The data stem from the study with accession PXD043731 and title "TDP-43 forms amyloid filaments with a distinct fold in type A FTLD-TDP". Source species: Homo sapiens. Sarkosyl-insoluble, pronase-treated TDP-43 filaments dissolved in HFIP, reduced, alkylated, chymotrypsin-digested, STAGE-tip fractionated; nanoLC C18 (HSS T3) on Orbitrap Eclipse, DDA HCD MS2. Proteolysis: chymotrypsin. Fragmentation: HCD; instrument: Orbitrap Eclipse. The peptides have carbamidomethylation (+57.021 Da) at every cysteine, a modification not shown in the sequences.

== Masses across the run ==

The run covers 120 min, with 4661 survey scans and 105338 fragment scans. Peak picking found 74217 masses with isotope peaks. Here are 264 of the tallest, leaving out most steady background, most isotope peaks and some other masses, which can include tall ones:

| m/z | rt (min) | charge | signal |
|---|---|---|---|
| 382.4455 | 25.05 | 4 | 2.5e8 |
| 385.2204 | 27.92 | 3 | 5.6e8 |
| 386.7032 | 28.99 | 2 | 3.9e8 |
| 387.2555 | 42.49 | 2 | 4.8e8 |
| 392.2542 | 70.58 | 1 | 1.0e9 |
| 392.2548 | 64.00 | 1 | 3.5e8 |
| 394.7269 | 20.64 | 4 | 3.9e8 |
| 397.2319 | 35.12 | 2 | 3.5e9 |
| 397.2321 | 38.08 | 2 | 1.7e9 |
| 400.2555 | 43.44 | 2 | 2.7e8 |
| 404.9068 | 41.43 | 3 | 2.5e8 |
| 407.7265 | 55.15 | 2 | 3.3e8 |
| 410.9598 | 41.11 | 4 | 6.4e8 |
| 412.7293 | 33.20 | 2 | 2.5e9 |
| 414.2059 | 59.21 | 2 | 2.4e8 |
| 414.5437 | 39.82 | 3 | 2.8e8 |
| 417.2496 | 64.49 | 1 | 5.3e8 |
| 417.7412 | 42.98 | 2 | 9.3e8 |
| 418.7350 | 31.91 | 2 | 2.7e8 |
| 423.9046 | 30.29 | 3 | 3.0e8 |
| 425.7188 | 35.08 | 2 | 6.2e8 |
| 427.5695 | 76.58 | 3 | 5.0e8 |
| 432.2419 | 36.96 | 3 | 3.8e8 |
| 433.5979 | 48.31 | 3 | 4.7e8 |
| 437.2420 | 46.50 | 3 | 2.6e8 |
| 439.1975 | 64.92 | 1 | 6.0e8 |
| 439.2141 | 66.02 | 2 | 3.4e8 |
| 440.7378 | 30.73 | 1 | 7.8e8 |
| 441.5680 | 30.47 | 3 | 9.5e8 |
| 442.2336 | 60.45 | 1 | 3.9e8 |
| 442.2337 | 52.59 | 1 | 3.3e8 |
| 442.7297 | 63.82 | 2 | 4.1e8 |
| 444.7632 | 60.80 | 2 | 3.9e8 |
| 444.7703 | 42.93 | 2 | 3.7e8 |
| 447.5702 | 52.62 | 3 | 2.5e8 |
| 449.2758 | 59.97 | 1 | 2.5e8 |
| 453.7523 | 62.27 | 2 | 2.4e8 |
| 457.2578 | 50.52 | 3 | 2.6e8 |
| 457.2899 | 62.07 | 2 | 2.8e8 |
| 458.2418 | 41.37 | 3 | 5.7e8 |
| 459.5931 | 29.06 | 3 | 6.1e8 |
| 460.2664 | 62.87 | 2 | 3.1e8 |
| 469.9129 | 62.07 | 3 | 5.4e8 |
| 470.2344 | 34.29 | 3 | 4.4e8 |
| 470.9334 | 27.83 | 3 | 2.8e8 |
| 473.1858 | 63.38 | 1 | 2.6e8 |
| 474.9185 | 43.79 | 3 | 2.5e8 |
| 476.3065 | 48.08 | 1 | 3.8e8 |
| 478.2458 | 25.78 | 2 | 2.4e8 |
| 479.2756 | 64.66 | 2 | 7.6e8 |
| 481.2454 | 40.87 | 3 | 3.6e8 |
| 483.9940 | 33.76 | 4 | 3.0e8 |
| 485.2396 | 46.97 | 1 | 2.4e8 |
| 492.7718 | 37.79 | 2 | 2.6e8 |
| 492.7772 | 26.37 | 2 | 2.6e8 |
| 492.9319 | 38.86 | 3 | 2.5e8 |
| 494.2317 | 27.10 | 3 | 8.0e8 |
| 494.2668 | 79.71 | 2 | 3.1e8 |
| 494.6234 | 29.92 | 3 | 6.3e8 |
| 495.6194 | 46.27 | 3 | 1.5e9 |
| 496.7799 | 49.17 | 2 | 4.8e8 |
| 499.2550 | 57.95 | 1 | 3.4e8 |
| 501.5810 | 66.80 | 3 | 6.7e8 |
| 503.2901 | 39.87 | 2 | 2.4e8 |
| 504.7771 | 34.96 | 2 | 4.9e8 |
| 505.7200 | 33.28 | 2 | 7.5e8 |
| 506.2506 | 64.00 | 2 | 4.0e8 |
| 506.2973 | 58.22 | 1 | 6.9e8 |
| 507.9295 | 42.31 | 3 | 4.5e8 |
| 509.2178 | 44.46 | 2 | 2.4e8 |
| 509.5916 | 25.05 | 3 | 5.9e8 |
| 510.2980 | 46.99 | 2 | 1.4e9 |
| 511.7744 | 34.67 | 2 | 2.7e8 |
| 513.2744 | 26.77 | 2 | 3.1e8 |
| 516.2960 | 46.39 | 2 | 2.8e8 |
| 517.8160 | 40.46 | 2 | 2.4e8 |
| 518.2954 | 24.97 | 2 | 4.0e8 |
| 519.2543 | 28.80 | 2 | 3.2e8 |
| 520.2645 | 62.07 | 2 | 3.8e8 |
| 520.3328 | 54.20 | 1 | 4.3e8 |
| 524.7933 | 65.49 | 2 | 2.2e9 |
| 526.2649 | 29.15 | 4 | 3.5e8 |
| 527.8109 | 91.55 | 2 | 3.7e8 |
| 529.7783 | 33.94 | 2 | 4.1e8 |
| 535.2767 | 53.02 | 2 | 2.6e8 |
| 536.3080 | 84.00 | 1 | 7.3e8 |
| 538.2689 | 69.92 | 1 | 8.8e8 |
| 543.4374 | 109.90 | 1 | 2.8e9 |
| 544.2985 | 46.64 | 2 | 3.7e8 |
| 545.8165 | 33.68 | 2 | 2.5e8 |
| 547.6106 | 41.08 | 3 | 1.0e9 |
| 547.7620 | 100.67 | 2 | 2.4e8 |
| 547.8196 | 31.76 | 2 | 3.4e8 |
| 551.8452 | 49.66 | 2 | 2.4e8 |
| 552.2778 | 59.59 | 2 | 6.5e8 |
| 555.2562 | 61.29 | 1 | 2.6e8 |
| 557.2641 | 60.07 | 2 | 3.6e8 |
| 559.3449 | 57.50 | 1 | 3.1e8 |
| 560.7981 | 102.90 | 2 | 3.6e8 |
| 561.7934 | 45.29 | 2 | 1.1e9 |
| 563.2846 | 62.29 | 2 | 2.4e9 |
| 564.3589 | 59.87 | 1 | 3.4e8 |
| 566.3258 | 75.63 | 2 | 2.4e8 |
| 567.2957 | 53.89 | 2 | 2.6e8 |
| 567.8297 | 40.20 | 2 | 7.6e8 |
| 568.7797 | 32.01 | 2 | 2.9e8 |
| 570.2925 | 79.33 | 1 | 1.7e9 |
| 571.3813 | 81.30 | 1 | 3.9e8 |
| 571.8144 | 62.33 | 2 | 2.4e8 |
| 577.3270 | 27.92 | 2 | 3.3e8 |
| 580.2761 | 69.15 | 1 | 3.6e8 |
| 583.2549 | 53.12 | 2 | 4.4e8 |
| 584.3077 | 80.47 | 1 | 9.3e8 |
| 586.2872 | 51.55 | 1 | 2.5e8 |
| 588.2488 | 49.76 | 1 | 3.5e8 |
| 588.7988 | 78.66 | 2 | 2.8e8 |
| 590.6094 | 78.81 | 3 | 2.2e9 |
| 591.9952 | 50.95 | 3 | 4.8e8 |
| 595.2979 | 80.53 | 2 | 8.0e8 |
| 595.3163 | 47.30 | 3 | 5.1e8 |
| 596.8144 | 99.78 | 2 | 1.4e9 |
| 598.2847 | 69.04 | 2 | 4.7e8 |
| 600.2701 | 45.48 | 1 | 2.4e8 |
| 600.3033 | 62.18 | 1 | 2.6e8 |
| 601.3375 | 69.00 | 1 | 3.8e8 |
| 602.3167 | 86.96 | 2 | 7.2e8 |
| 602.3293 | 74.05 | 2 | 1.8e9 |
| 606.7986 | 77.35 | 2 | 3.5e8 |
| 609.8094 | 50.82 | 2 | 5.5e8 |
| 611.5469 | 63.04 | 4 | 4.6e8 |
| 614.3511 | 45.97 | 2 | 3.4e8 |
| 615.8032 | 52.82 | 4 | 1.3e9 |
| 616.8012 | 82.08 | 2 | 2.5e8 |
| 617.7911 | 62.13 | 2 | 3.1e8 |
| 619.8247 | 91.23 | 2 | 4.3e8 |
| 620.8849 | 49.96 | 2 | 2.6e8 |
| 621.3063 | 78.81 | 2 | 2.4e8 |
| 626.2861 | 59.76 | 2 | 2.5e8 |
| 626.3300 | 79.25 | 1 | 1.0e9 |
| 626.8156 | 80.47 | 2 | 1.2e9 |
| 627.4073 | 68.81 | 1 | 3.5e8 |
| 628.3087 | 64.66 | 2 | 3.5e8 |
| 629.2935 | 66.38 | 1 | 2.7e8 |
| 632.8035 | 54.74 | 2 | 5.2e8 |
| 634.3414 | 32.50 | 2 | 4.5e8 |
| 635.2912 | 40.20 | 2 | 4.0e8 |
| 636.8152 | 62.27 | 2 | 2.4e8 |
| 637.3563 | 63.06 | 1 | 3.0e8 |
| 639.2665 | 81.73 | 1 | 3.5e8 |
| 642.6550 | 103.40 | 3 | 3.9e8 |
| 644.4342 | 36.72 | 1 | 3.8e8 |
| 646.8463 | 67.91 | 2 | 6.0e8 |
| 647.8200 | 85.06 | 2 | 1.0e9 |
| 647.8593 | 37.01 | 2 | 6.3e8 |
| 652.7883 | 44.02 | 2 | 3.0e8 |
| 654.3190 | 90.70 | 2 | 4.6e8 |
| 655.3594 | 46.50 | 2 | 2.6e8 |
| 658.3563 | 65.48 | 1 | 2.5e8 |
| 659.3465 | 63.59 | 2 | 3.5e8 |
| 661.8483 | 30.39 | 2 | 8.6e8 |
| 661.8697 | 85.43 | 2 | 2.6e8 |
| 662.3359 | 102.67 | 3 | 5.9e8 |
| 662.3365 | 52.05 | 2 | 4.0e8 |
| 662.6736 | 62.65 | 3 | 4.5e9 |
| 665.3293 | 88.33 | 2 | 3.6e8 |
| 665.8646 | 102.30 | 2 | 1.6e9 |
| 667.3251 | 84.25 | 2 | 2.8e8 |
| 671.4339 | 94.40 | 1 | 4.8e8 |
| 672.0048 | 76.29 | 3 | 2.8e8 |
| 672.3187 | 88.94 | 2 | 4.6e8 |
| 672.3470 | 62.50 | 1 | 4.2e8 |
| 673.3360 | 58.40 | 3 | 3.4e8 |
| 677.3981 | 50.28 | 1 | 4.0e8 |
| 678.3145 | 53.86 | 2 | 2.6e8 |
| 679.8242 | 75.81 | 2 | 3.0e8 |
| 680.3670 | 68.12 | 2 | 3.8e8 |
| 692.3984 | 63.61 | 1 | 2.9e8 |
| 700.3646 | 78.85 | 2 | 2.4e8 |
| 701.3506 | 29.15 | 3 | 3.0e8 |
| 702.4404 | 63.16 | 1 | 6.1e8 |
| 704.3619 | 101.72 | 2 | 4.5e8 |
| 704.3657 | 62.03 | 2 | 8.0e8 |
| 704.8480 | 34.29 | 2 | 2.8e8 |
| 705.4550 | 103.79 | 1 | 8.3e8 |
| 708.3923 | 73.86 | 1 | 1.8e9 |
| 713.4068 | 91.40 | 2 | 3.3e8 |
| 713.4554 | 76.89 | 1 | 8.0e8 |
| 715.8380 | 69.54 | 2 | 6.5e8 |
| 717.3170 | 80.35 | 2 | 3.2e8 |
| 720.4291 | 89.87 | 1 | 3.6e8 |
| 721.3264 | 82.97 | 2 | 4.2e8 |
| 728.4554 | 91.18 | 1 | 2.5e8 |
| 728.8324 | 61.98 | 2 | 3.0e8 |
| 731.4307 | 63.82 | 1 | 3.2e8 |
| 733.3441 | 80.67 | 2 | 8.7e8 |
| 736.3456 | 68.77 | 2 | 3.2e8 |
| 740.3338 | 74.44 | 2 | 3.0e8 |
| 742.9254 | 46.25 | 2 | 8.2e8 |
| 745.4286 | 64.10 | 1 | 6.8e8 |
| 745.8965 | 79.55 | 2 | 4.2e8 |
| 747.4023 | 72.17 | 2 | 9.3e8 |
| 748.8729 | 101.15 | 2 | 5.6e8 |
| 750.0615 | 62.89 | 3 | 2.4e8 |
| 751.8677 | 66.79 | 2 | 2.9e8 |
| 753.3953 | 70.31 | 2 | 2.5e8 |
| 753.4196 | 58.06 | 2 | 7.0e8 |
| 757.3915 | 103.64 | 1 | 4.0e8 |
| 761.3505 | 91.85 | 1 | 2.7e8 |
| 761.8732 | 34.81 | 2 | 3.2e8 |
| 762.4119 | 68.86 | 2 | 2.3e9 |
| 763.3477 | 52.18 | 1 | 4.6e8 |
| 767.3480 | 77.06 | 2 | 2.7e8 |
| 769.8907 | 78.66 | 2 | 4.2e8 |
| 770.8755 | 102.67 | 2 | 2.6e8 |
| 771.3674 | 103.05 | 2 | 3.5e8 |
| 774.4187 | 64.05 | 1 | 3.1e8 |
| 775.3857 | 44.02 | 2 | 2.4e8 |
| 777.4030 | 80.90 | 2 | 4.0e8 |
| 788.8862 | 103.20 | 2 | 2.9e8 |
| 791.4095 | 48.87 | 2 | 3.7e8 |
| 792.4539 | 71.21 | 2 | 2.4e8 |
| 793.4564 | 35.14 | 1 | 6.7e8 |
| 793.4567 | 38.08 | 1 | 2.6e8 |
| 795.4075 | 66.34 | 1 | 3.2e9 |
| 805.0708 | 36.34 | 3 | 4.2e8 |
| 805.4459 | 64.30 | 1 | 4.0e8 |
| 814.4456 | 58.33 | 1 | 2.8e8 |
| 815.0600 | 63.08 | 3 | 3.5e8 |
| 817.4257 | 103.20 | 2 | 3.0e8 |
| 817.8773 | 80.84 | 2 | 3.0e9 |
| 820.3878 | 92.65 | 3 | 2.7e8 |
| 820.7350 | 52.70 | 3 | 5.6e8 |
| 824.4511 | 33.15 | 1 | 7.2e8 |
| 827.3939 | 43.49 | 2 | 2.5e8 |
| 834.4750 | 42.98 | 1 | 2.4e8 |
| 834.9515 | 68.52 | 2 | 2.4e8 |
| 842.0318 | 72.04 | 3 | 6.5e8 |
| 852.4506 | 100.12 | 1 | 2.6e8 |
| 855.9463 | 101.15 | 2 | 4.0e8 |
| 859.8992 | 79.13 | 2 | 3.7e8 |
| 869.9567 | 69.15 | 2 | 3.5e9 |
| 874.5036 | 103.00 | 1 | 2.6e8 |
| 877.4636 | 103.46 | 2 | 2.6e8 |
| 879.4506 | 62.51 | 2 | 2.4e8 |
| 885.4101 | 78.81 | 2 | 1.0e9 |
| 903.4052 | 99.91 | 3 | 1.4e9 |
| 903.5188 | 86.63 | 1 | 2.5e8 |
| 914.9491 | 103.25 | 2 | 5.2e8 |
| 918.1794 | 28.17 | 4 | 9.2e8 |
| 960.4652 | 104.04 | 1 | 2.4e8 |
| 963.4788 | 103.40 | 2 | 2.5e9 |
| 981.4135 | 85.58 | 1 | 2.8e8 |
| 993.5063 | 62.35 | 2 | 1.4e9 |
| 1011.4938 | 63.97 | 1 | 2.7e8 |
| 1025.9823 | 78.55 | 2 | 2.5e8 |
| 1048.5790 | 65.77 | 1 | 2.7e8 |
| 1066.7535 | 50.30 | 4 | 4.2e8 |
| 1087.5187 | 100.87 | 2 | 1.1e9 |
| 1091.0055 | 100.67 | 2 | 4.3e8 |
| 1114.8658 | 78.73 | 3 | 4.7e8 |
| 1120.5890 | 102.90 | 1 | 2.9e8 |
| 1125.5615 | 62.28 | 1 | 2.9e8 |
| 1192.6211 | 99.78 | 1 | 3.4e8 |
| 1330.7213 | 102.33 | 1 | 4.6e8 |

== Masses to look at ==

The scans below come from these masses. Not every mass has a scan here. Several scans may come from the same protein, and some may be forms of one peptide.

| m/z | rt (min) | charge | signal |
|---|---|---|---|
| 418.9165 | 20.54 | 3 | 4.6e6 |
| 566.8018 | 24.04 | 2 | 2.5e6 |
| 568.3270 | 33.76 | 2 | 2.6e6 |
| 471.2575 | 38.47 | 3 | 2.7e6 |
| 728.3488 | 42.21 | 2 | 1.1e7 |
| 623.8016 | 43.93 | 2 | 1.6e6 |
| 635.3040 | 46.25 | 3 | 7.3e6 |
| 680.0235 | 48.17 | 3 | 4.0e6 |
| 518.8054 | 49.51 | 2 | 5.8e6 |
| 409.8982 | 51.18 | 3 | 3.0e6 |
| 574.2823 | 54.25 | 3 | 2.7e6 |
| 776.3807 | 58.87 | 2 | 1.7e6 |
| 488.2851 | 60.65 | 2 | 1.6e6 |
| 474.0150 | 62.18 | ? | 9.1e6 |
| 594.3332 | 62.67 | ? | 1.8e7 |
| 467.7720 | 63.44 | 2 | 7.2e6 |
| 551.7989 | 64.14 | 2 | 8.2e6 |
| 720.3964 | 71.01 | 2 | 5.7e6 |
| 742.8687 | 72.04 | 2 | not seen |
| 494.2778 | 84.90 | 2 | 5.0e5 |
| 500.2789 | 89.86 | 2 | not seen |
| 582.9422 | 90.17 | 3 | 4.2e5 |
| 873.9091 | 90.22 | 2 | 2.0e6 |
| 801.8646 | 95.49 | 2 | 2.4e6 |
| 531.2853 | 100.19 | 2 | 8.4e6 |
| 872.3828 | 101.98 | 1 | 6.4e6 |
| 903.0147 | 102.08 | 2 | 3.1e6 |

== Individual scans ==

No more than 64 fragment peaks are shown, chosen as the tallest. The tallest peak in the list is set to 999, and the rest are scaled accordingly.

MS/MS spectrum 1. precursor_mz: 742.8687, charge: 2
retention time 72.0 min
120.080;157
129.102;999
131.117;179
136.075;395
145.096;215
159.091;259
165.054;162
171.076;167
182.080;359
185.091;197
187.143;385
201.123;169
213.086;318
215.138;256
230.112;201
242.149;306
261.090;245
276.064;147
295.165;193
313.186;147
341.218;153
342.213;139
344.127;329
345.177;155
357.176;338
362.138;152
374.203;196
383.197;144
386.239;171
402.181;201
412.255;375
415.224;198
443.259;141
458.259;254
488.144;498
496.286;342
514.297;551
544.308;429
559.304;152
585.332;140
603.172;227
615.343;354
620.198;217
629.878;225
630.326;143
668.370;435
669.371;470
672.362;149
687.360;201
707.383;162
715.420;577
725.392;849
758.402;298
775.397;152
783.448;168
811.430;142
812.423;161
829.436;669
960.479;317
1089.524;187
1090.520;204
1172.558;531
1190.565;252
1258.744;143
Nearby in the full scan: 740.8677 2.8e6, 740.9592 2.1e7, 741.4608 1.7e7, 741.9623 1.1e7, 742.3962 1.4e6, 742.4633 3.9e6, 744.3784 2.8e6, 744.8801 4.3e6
Explained peaks: 136.075: Imm-Y, 182.080: y1, 295.165: y2, 344.127: internal MET-H2O, 345.177: b3, 362.138: internal MET, 402.181: internal QAAM, 415.224: b8^2, 458.259: b4, 559.304: b5, 687.360: b6, 758.402: b7, 811.430: b8-H2O, 829.436: b8, 960.479: b9, 1089.524: b10, 1090.520: b10+i, 1172.558: b11-H2O, 1190.565: b11
Candidate: TDKITQAAMETIY (confidence 99%)
From: Protein RUFY3 (RUFY3, Q7L099)

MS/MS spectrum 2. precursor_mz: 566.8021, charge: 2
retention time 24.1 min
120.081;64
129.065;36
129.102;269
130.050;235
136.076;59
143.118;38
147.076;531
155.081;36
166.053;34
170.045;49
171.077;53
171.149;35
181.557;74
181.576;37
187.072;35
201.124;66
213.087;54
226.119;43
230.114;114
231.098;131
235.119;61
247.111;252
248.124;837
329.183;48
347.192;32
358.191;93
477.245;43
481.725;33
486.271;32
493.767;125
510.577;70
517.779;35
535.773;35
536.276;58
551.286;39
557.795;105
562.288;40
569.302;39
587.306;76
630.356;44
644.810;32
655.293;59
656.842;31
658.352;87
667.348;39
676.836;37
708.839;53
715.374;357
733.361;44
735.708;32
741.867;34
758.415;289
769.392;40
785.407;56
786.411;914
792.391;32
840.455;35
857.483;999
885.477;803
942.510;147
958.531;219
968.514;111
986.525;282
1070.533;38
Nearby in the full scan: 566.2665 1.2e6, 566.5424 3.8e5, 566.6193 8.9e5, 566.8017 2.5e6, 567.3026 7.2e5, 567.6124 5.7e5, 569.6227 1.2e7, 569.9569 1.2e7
Explained peaks: 129.065: y1-H2O, 130.050: y1-NH3, 147.076: y1, 201.124: internal VT, 230.114: y2-H2O, 231.098: y2-NH3, 248.124: y2, 329.183: y3-H2O, 347.192: y3, 358.191: b7^2, 486.271: b4, 493.767: b10^2, 557.795: p-H2O^2, 569.302: b5-H2O, 630.356: a6, 658.352: b6, 715.374: b7, 758.415: a8, 786.411: b8, 857.483: a9, 885.477: b9, 958.531: a10, 968.514: b10-H2O, 986.525: b10
Candidate: RDLTTAGAVTQ (confidence 99%)
From: Large ribosomal subunit protein eL20 (RPL18A, Q02543)

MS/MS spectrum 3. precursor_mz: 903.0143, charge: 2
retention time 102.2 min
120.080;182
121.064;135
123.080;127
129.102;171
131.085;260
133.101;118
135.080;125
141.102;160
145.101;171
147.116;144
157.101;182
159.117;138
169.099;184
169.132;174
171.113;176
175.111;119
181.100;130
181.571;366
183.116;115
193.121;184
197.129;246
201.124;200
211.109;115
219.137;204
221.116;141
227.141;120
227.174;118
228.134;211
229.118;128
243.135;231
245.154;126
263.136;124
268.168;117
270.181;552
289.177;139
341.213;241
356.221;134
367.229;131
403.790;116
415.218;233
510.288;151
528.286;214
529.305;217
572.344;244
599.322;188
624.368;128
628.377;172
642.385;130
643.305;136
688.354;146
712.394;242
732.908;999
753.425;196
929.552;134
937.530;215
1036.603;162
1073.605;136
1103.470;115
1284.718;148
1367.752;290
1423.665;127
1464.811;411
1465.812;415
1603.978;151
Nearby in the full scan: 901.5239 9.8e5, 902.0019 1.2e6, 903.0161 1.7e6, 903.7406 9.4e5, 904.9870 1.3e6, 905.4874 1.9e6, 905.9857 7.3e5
Explained peaks: 120.080: Imm-F, 171.113: b2, 228.134: internal GVA, 270.181: b3, 510.288: y10-NH3^2, 599.322: internal PPSFVA, 732.908: y14^2, 937.530: y9, 1036.603: y10, 1367.752: y13, 1464.811: y14, 1465.812: y14+i
Candidate: LGVAPPSFVAIKAGTTLY (confidence 90%)
From: Transmembrane protein 41B (TMEM41B, Q5BJD5)

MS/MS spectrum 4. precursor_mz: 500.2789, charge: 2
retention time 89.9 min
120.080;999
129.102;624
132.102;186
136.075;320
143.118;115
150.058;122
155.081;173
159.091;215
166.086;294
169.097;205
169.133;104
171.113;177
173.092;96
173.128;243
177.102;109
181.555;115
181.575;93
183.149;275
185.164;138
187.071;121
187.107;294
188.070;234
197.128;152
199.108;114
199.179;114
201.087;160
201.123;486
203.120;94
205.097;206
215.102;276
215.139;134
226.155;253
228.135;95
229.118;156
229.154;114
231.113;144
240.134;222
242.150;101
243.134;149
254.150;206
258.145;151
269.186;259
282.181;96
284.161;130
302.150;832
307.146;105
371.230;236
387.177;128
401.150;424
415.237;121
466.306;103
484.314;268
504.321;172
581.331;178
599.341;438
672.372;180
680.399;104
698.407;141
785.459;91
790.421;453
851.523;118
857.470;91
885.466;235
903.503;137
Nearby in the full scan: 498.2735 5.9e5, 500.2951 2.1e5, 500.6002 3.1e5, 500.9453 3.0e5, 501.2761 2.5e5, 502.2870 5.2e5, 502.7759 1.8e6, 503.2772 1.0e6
Explained peaks: 159.091: Imm-W, 187.107: a2, 205.097: y1, 215.102: b2, 284.161: b5-H2O^2, 302.150: y2, 415.237: y3, 672.372: y5, 680.399: b6-H2O, 698.407: b6, 785.459: y6
Candidate: VDIEKLPW (confidence 99%)
From: Glycogen phosphorylase, liver form (PYGL, P06737)

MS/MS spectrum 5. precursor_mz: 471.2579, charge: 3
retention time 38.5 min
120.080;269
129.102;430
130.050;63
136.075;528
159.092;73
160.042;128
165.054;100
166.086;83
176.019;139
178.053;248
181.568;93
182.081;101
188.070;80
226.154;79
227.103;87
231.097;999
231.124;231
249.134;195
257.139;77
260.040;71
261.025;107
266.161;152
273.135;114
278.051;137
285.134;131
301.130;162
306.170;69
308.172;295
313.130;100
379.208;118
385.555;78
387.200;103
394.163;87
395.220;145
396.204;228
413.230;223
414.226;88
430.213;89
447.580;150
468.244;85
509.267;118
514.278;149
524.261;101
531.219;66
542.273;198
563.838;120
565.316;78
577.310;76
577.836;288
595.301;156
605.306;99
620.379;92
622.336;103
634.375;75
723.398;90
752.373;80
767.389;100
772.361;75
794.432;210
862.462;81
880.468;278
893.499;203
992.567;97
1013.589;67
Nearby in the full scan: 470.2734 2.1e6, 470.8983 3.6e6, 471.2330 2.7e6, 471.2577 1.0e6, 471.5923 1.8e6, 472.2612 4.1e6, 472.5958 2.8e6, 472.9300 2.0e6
Explained peaks: 120.080: Imm-F, 159.092: Imm-W, 447.580: y11^3, 565.316: y9^2, 595.301: y4, 622.336: y10^2, 723.398: y5, 794.432: y6, 893.499: y7, 992.567: y8
Candidate: APNHVVAKSRFW (confidence 90%)
From: Large ribosomal subunit protein eL20 (RPL18A, Q02543)

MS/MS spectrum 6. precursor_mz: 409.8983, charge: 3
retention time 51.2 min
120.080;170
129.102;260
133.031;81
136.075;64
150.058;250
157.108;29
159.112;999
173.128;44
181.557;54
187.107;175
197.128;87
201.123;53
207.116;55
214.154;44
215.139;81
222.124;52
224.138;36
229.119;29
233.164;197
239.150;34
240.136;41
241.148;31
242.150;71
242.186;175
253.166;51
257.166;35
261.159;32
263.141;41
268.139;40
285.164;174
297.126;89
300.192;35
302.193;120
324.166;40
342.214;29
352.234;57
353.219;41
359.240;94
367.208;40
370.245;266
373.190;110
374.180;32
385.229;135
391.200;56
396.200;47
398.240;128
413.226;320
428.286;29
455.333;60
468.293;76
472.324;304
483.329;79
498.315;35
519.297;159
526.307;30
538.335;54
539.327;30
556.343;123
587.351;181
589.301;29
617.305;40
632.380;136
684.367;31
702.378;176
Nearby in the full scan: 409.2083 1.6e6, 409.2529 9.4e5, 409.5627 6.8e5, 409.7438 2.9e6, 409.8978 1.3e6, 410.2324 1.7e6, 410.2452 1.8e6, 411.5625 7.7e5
Explained peaks: 207.116: b3^2, 268.139: b2-NH3, 285.164: b2, 342.214: y3-NH3, 359.240: y3, 385.229: a3, 396.200: b3-NH3, 413.226: b3, 472.324: y4, 498.315: a4, 526.307: b4, 587.351: y5, 684.367: y6-H2O, 702.378: y6
Candidate: RQQLDDLRAL (confidence 99%)
From: Protein RUFY3 (RUFY3, Q7L099)

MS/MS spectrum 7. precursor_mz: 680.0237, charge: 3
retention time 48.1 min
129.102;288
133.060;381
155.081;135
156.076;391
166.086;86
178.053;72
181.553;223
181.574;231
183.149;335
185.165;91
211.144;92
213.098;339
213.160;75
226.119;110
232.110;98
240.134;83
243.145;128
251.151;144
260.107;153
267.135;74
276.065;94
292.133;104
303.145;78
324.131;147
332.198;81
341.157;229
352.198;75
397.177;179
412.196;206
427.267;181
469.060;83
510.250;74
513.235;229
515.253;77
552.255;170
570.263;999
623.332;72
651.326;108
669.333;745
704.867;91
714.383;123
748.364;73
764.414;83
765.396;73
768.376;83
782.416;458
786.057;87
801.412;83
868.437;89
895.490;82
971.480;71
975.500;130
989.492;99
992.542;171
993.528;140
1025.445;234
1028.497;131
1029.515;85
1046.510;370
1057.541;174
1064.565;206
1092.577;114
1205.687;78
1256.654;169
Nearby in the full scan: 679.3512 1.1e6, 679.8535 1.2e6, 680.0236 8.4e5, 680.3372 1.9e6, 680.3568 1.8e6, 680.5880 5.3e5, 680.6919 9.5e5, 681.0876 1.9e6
Explained peaks: 155.081: internal GP, 156.076: y1, 183.149: internal PI-CO, 185.165: internal LV-CO, 211.144: internal PI, 213.098: y2, 213.160: internal LV, 226.119: b2-NH3, 243.145: b2, 324.131: y3-NH3, 341.157: y3, 412.196: y4, 427.267: b4, 513.235: y5, 552.255: y6-H2O, 570.263: y6, 651.326: y7-H2O, 669.333: y7, 714.383: b7, 764.414: y8-H2O, 765.396: y8-NH3, 782.416: y8, 801.412: b8, 895.490: y9, 971.480: b10-H2O, 989.492: b10, 992.542: y10, 1028.497: b11-H2O, 1046.510: b11, 1256.654: b13
Candidate: NKALGTESSTGPILVGTAQGH (confidence 98%)
From: Vacuolar protein sorting-associated protein 18 homolog (VPS18, Q9P253)

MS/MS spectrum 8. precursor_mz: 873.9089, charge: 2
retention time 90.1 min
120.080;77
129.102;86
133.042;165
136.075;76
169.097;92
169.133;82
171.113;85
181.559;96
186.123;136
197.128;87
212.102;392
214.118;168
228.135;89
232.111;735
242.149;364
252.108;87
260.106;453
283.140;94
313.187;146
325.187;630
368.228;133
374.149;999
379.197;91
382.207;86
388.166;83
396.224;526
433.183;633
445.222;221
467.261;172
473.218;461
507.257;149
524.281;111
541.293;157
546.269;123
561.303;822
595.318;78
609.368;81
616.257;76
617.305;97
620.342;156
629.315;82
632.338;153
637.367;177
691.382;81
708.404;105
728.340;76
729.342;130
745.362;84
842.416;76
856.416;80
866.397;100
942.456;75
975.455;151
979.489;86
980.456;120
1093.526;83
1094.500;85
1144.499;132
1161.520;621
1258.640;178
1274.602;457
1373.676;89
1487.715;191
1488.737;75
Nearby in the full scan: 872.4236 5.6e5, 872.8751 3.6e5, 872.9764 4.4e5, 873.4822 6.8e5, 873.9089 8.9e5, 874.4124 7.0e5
Explained peaks: 133.042: a1, 136.075: Imm-Y, 171.113: internal LG, 186.123: internal VN-CO, 214.118: internal VN, 232.111: a2, 252.108: internal HN, 260.106: b2, 313.187: internal VNV, 374.149: b3, 433.183: y3, 445.222: a4, 473.218: b4, 546.269: y4, 617.305: y5, 728.340: y6-NH3, 745.362: y6, 975.455: y8, 1144.499: y10-NH3, 1161.520: y10, 1274.602: y11, 1373.676: y12, 1487.715: y13
Candidate: CVNVLGETEQAIHNY (confidence 99%)
From: Vacuolar protein sorting-associated protein 18 homolog (VPS18, Q9P253)

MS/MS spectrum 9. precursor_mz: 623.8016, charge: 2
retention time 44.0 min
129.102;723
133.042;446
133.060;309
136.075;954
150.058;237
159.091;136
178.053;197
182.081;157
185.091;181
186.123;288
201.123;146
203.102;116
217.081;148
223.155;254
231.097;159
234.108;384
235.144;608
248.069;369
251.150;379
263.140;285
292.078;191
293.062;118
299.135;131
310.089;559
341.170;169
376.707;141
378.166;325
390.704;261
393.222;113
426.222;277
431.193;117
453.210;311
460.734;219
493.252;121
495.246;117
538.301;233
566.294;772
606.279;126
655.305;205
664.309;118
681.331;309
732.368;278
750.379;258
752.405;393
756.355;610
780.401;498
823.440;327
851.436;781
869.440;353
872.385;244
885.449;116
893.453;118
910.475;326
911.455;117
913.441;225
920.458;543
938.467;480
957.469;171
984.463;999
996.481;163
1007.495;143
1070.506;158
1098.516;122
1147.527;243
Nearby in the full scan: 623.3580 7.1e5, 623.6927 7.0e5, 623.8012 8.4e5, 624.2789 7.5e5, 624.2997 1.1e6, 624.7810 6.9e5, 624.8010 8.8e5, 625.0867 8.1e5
Explained peaks: 136.075: Imm-Y, 182.081: y1, 235.144: a2, 263.140: b2, 378.166: b3, 655.305: y5, 756.355: y6, 869.440: y7, 984.463: y8, 1147.527: y9
Candidate: VYDITSRETY (confidence 99%)
From: Ras-related protein Rab-4A (RAB4A, P20338) (or a close relative)

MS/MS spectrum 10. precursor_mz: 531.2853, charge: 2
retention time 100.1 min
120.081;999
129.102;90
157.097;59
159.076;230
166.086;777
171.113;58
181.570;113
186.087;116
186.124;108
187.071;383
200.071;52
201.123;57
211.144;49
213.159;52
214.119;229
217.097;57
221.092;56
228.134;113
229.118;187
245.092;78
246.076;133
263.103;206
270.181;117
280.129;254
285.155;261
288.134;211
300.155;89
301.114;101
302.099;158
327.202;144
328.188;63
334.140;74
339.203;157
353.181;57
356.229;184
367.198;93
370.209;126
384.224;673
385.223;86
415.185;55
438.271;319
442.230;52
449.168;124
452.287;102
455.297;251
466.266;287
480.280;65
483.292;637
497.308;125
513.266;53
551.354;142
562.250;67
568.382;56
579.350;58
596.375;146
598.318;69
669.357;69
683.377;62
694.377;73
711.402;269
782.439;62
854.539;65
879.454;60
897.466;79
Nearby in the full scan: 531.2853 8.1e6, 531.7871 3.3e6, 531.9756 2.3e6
Explained peaks: 120.081: Imm-F, 129.102: a2, 157.097: b2, 159.076: internal DA-CO, 166.086: y1, 171.113: internal GL, 186.087: internal AN, 186.124: internal NV-CO, 187.071: internal DA, 201.123: internal ID-CO, 213.159: internal VI, 214.119: internal NV, 228.134: internal LN, 229.118: internal ID, 263.103: y2-NH3, 270.181: b3, 280.129: y2, 285.155: internal GLN, 300.155: internal IDA, 301.114: internal DAN, 327.202: internal LNV, 328.188: internal VID, 334.140: y3-NH3, 356.229: a4, 367.198: b4-NH3, 384.224: b4, 442.230: internal NVID, 449.168: y4-NH3, 455.297: a5, 466.266: b5-NH3, 483.292: b5, 562.250: y5-NH3, 568.382: a6, 579.350: b6-NH3, 596.375: b6, 694.377: b7-NH3, 711.402: b7, 782.439: b8, 879.454: b9-NH3
Candidate: VGLNVIDANF (confidence 99%)
From: Protein RUFY3 (RUFY3, Q7L099)

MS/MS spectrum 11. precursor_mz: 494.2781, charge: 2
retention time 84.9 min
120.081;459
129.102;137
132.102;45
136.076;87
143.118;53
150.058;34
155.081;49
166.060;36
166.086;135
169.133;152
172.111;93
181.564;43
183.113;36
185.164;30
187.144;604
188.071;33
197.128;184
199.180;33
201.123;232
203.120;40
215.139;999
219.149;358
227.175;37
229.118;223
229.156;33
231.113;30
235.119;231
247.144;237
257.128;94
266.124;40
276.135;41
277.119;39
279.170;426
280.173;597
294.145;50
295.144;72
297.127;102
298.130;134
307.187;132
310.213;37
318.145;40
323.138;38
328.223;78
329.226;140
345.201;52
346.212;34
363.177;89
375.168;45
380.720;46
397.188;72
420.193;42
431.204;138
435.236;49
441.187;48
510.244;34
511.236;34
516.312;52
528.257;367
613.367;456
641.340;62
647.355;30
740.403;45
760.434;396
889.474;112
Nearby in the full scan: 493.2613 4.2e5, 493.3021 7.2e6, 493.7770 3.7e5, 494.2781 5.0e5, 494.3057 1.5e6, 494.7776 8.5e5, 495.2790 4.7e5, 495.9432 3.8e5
Explained peaks: 120.081: Imm-F, 166.086: y1, 219.149: a2, 247.144: b2, 276.135: y2-H2O, 277.119: y2-NH3, 294.145: y2, 310.213: internal VIP, 346.212: b3, 363.177: internal PHQ, 431.204: y3, 510.244: y4-H2O, 528.257: y4, 641.340: y5, 740.403: y6
Candidate: VFVIPHQF selected as M+1 (confidence 99%)
From: Glycerol-3-phosphate dehydrogenase 1-like protein (GPD1L, Q8N335)

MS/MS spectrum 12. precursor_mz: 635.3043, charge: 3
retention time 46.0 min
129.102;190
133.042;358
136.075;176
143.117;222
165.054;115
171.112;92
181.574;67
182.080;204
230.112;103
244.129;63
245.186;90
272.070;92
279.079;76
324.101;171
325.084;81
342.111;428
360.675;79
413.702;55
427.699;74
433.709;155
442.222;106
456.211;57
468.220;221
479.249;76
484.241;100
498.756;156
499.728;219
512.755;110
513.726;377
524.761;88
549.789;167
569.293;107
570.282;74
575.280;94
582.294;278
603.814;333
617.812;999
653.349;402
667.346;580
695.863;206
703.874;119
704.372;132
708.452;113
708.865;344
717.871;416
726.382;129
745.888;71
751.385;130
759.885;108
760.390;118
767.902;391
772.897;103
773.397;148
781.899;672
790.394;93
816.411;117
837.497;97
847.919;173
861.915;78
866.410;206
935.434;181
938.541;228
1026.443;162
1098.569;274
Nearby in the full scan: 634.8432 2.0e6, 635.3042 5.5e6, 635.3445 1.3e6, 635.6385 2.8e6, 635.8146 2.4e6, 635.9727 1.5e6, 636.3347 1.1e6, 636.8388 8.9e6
Explained peaks: 133.042: Imm-C(cam), 136.075: Imm-Y, 182.080: y1, 230.112: internal TAG, 324.101: y2-H2O, 342.111: y2, 360.675: b5^2, 582.294: b10^2, 617.812: b11^2, 667.346: b12^2, 708.865: b13-H2O^2, 717.871: b13^2, 772.897: b14-H2O^2, 773.397: b14-H2O^2+i, 781.899: b14^2, 861.915: b15^2
Candidate: REYRDLTTAGAVTQCY (confidence 90%)
From: Large ribosomal subunit protein eL20 (RPL18A, Q02543)

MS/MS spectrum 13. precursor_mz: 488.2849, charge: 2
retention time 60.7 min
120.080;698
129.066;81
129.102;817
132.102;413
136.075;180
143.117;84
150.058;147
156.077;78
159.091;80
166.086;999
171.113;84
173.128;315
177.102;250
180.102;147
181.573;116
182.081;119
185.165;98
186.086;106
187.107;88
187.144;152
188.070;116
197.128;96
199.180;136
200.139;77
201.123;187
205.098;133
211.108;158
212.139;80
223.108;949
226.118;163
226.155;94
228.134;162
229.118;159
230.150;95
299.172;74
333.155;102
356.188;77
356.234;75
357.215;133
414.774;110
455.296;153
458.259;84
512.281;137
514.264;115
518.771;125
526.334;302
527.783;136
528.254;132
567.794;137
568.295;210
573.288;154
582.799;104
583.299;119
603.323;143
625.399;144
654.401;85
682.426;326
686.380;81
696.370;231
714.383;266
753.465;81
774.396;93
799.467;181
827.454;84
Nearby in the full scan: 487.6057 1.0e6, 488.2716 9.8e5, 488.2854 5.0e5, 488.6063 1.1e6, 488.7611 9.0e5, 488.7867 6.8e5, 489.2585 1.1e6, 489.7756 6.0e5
Explained peaks: 120.080: Imm-F, 166.086: y1, 186.086: internal GAG, 205.098: y2-H2O, 223.108: y2, 226.118: b2-NH3, 228.134: internal AVG, 299.172: internal AVGA, 333.155: y4-H2O, 356.234: b3, 455.296: b4, 526.334: b5, 625.399: b6, 682.426: b7, 753.465: b8
Candidate: KNIVAVGAGF (confidence 99%)
From: Glycerol-3-phosphate dehydrogenase 1-like protein (GPD1L, Q8N335)

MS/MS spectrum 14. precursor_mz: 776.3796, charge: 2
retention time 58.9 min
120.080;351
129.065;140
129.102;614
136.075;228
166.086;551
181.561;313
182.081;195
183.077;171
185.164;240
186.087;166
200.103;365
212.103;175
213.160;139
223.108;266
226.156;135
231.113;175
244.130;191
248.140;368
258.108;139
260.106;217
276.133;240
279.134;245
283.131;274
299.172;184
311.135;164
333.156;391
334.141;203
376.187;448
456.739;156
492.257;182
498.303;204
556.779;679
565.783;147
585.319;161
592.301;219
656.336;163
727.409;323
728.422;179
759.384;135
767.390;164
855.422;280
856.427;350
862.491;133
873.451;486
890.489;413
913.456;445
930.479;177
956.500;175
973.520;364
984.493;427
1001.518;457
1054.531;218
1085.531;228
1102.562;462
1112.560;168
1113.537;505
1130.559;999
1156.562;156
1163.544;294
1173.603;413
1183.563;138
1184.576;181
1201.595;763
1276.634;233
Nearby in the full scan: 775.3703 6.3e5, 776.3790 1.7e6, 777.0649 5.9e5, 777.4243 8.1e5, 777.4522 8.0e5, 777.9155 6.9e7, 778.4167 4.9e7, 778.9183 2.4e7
Explained peaks: 120.080: Imm-F, 129.065: internal GA, 166.086: y1, 186.087: internal QG, 200.103: internal AQ, 223.108: y2, 248.140: a2, 258.108: internal AEG, 276.133: b2, 333.156: y3-H2O, 334.141: y3-NH3, 456.739: b9-H2O^2, 492.257: b10-H2O^2, 556.779: b11-H2O^2, 565.783: b11^2, 585.319: b5-NH3, 592.301: b12-H2O^2, 856.427: b8-NH3, 873.451: b8, 913.456: b9-NH3, 930.479: b9, 973.520: a10, 984.493: b10-NH3, 1001.518: b10, 1102.562: a11, 1113.537: b11-NH3, 1130.559: b11, 1163.544: y12, 1173.603: a12, 1184.576: b12-NH3, 1201.595: b12, 1276.634: y13
Candidate: QFIGRAAEGAEAQGF (confidence 99%)
From: Vacuolar protein sorting-associated protein 18 homolog (VPS18, Q9P253)

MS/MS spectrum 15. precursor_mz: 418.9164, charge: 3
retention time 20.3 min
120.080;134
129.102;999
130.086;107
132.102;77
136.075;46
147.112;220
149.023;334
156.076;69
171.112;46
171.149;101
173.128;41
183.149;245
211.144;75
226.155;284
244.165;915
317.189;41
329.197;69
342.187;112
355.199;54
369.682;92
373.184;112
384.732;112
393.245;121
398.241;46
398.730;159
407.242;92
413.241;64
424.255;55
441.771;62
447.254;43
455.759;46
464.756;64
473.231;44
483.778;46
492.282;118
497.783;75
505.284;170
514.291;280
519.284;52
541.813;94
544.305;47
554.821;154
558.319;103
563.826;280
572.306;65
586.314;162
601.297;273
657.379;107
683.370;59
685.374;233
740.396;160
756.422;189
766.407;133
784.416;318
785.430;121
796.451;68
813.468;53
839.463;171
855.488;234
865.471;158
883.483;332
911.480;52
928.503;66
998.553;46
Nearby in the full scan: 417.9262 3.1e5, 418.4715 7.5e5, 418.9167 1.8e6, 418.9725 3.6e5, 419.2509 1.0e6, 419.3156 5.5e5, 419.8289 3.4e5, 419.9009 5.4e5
Explained peaks: 129.102: y1-H2O, 130.086: y1-NH3, 147.112: y1, 211.144: b2-NH3, 226.155: y2-H2O, 244.165: y2, 342.187: b6-NH3^2, 398.241: b7-H2O^2, 398.730: b7-NH3^2, 407.242: b7^2, 413.241: p-NH3^3, 424.255: y4-H2O, 447.254: b8-NH3^2, 464.756: y8^2, 473.231: internal VGRC, 497.783: b9-NH3^2, 505.284: y9-H2O^2, 514.291: y9^2, 554.821: b10^2, 563.826: y10^2, 683.370: b6-NH3, 796.451: b7-NH3, 813.468: b7, 911.480: y8-NH3, 928.503: y8
Candidate: KVVGRCLPTPK (confidence 99%)
From: Large ribosomal subunit protein eL20 (RPL18A, Q02543)

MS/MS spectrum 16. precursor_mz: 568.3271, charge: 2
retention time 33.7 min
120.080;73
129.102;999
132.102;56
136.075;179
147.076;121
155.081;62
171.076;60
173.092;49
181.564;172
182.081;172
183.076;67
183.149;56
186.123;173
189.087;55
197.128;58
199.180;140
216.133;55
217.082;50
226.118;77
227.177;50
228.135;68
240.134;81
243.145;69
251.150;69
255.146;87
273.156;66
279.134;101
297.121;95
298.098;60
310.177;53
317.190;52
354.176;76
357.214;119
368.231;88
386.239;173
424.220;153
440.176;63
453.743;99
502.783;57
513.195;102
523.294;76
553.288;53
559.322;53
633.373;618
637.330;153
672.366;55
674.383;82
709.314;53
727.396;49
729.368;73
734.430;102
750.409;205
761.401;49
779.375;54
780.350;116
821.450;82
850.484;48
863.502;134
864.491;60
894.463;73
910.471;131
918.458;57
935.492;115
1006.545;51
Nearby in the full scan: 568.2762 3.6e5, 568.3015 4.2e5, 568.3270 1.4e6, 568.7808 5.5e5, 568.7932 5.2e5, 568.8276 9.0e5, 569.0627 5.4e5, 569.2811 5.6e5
Explained peaks: 136.075: Imm-Y, 182.081: y1, 243.145: internal GGK, 255.146: b3-H2O, 273.156: b3, 310.177: y2, 368.231: b4-H2O, 386.239: b4, 424.220: y4, 523.294: y5, 559.322: p-H2O^2, 637.330: y6, 750.409: y7, 863.502: y8
Candidate: GSKIINVGGKY (confidence 99%)
From: Ras-related protein Rab-4A (RAB4A, P20338)

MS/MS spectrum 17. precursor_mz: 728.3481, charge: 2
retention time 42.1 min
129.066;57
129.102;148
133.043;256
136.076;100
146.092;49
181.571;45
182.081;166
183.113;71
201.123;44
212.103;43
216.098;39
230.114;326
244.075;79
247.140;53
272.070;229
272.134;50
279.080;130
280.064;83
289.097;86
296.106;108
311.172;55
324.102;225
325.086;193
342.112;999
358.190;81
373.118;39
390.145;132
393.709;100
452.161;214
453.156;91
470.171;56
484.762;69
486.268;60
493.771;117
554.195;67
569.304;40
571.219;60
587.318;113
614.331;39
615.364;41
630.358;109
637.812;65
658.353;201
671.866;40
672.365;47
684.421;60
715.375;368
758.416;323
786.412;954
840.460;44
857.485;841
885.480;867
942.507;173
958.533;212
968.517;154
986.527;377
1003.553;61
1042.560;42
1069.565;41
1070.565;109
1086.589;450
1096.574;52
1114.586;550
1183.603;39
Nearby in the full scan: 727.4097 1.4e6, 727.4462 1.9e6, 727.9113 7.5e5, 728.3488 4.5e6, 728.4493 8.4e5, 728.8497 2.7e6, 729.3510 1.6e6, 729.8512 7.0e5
Against scan 2, this peptide measures about 323.09 Da heavier. Shared peaks include scan 2's b4, b6, b7, b7^2, b8, b9, b10 and b10^2. Moved by the same mass: that scan's y1 to 470.171 (y3 here), y2 to 571.219 (y4 here).
Explained peaks: 129.066: internal AG, 133.043: Imm-C(cam), 136.076: Imm-Y, 182.081: y1, 183.113: internal VT-H2O, 201.123: internal VT, 212.103: internal TQ-H2O, 230.114: internal TQ, 272.134: b2, 289.097: internal QC, 324.102: y2-H2O, 342.112: y2, 358.190: b7^2, 390.145: internal TQC, 393.709: b8^2, 452.161: y3-H2O, 470.171: y3, 484.762: b10-H2O^2, 486.268: b4, 493.771: b10^2, 554.195: y4-NH3, 569.304: b5-H2O, 571.219: y4, 587.318: b5, 630.358: a6, 637.812: b12^2, 658.353: b6, 715.375: b7, 758.416: a8, 786.412: b8, 857.485: a9, 885.480: b9, 958.533: a10, 968.517: b10-H2O, 986.527: b10, 1086.589: a11, 1096.574: b11-H2O, 1114.586: b11
Candidate: RDLTTAGAVTQCY (confidence 99%)
From: Large ribosomal subunit protein eL20 (RPL18A, Q02543)

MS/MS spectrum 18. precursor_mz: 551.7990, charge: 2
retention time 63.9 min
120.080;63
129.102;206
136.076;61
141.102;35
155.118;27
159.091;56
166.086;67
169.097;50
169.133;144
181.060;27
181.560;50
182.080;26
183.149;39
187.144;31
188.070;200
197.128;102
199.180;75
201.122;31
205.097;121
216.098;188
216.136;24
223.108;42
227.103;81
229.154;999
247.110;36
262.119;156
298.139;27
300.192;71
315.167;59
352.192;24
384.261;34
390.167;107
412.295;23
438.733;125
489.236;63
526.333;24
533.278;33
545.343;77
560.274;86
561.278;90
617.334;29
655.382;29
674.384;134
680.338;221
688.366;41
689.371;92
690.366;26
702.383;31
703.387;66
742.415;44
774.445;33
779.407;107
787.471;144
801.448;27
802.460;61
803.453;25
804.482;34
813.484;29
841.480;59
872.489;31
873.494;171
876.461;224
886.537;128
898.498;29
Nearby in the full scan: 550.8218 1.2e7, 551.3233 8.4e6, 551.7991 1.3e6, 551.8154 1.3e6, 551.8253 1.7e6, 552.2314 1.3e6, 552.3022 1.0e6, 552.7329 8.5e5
Explained peaks: 159.091: Imm-W, 169.097: b2-NH3, 205.097: y1, 262.119: y2, 526.333: b5, 655.382: b6, 742.415: b7, 813.484: a8, 841.480: b8, 898.498: b9
Candidate: KGQLVESVGW (confidence 90%)
From: Vacuolar protein sorting-associated protein 18 homolog (VPS18, Q9P253)

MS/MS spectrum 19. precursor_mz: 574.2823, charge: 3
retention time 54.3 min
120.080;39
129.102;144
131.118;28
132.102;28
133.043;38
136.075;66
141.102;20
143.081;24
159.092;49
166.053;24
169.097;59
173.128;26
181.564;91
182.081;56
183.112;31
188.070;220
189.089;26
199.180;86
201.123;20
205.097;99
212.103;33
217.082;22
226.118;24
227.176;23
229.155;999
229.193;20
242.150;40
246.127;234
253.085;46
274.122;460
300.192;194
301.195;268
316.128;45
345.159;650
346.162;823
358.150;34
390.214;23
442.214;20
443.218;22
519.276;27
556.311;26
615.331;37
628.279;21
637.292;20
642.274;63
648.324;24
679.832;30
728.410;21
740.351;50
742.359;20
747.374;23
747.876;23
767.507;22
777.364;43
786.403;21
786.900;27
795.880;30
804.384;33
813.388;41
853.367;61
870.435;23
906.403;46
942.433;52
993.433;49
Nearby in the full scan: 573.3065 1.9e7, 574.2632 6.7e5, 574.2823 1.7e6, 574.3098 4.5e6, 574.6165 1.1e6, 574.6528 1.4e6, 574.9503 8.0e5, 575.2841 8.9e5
Explained peaks: 120.080: Imm-F, 226.118: b2-NH3, 345.159: y3-H2O, 390.214: b3, 519.276: y4, 615.331: b5, 648.324: y5, 679.832: b11^2, 728.410: b6, 777.364: y6, 786.403: b13^2, 786.900: b13^2+i, 906.403: y7, 993.433: y8
Candidate: KNFPQLSEEERVNM (confidence 90%)
From: Transmembrane protein 41B (TMEM41B, Q5BJD5)

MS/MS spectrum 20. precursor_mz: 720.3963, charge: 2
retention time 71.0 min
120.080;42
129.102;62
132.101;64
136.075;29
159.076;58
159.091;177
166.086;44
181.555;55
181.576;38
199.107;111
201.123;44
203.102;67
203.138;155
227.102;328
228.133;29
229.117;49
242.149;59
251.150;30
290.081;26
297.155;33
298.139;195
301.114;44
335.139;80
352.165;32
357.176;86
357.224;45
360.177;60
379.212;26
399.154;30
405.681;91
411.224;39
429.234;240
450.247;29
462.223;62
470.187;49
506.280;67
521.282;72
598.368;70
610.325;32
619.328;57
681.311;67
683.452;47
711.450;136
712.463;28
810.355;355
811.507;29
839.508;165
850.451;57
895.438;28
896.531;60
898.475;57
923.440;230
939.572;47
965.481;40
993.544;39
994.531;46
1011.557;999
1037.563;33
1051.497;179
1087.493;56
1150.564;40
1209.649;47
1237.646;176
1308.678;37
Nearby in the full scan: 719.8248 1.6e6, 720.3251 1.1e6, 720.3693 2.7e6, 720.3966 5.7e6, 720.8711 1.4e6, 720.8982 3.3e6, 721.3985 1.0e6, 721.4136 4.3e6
Explained peaks: 132.101: y1, 199.107: internal PE-CO, 201.123: b2, 203.138: y2, 227.102: internal PE, 242.149: internal LQ, 298.139: internal PEA, 301.114: internal QGD, 357.224: b3, 411.224: y4-H2O, 429.234: y4, 506.280: b10^2, 598.368: b6, 610.325: b12-H2O^2, 619.328: b12^2, 683.452: a7, 711.450: b7, 839.508: b8, 896.531: b9, 993.544: b10-H2O, 994.531: b10-NH3, 1011.557: b10, 1209.649: a12, 1237.646: b12, 1308.678: b13
Candidate: LSRLGALQGDPEAL (confidence 99%)
From: Vacuolar protein sorting-associated protein 18 homolog (VPS18, Q9P253)
Probably mixed in: HLQAACEIQVSAL/2 at m/z 720.37, with 251.150: b2, 450.247: b4, 521.282: b5, 681.311: b6, 810.355: b7, 923.440: b8, 1051.497: b9, 1150.564: b10

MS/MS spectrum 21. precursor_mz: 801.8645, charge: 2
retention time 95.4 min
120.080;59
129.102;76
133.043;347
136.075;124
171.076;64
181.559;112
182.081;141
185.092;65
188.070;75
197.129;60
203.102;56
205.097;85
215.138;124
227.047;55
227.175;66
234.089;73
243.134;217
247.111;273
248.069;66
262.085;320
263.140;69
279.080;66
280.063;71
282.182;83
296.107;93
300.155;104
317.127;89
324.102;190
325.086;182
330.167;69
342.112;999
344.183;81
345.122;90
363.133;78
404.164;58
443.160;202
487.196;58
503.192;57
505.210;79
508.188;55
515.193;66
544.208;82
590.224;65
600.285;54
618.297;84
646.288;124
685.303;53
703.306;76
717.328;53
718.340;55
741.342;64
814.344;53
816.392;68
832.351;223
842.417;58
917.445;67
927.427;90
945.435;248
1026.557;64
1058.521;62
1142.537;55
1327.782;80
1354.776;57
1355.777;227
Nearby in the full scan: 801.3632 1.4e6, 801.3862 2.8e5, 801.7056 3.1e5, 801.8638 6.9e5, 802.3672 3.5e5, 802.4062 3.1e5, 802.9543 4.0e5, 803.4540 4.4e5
Explained peaks: 133.043: Imm-C(cam), 136.075: Imm-Y, 182.081: y1, 215.138: a2, 243.134: b2, 300.155: internal ADL, 317.127: internal CGV, 324.102: y2-H2O, 330.167: b3, 342.112: y2, 345.122: internal TTC-H2O, 363.133: internal TTC, 443.160: y3, 544.208: y4, 618.297: a6, 646.288: b6, 717.328: b7, 814.344: b8-H2O, 832.351: b8, 917.445: a9, 927.427: b9-H2O, 945.435: b9, 1058.521: b10
Candidate: LESCGVADLITTCY selected as M+1 (confidence 99%)
From: Glycerol-3-phosphate dehydrogenase 1-like protein (GPD1L, Q8N335) (or a close relative)

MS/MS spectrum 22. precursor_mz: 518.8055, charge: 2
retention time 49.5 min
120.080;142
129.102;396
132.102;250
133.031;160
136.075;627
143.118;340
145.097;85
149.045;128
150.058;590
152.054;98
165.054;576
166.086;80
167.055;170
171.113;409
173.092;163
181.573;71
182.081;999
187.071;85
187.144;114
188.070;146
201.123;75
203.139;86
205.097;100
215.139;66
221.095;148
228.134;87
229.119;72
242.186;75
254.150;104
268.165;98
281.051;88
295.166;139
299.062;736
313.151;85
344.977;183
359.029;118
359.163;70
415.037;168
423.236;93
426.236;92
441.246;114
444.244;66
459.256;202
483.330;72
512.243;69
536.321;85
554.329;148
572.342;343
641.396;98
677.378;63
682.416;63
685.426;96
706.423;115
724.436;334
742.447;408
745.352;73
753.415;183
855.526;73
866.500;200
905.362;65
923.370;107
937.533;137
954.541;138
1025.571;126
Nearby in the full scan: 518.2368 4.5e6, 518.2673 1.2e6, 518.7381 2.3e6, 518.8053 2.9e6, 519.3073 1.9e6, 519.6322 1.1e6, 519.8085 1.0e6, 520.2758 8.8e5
Explained peaks: 136.075: Imm-Y, 143.118: a2, 171.113: b2, 182.081: y1, 295.166: y2, 483.330: b5, 641.396: b7, 724.436: b8-H2O, 742.447: b8, 753.415: y7, 855.526: b9, 866.500: y8, 937.533: y9
Candidate: VAIKAGTTLY (confidence 99%)
From: Transmembrane protein 41B (TMEM41B, Q5BJD5)

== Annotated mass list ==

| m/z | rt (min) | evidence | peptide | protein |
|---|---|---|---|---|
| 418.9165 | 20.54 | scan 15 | KVVGRCLPTPK | RPL18A |
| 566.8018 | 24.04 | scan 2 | RDLTTAGAVTQ | RPL18A |
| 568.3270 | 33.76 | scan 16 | GSKIINVGGKY | RAB4A |
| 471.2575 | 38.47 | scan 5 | APNHVVAKSRFW | RPL18A |
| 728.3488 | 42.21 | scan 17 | RDLTTAGAVTQCY | RPL18A |
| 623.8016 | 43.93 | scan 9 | VYDITSRETY | RAB4A (or a close relative) |
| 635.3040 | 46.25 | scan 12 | REYRDLTTAGAVTQCY | RPL18A |
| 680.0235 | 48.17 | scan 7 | NKALGTESSTGPILVGTAQGH | VPS18 |
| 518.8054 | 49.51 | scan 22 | VAIKAGTTLY | TMEM41B |
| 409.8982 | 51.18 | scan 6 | RQQLDDLRAL | RUFY3 |
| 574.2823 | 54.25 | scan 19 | KNFPQLSEEERVNM | TMEM41B |
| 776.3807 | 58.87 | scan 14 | QFIGRAAEGAEAQGF | VPS18 |
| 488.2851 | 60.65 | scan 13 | KNIVAVGAGF | GPD1L |
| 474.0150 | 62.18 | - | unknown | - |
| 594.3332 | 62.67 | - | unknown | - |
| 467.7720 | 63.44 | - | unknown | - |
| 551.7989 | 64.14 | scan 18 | KGQLVESVGW | VPS18 |
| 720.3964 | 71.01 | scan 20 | LSRLGALQGDPEAL | VPS18 |
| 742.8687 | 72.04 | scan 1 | TDKITQAAMETIY | RUFY3 |
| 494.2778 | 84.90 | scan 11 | VFVIPHQF selected as M+1 | GPD1L |
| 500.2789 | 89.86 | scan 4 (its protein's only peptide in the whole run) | VDIEKLPW | PYGL (rests on one peptide) |
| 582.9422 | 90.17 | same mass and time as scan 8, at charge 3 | CVNVLGETEQAIHNY | VPS18 |
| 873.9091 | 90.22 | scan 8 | CVNVLGETEQAIHNY | VPS18 |
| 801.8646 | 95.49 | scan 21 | LESCGVADLITTCY selected as M+1 | GPD1L (or a close relative) |
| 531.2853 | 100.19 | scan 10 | VGLNVIDANF | RUFY3 |
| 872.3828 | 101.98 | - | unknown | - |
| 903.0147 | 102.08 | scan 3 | LGVAPPSFVAIKAGTTLY | TMEM41B |

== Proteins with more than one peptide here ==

- Scans 1, 6 and 10: 3 peptides of Protein RUFY3 (RUFY3, Q7L099). These scans cover residues 15-27, 213-222 and 395-404 of its 469 residues.
- Scans 2, 5, 12, 15 and 17: 5 peptides of Large ribosomal subunit protein eL20 (RPL18A, Q02543). These scans cover residues 11-21, 34-45 and 95-110 of its 176 residues.
- Scans 3, 19 and 22: 3 peptides of Transmembrane protein 41B (TMEM41B, Q5BJD5). These scans cover residues 73-86 and 235-252 of its 291 residues.
- Scans 7, 8, 14, 18 and 20: 5 peptides of Vacuolar protein sorting-associated protein 18 homolog (VPS18, Q9P253). These scans cover residues 138-168, 230-244, 500-513 and 652-666 of its 973 residues.
- Scans 9 and 16: 2 peptides of Ras-related protein Rab-4A (RAB4A, P20338). These scans cover residues 51-61 and 92-101 of its 218 residues. 1 of the peptides could also come from a close relative.
- Scans 11, 13 and 21: 3 peptides of Glycerol-3-phosphate dehydrogenase 1-like protein (GPD1L, Q8N335). These scans cover residues 92-99, 206-215 and 255-268 of its 351 residues. 1 of the peptides could also come from a close relative.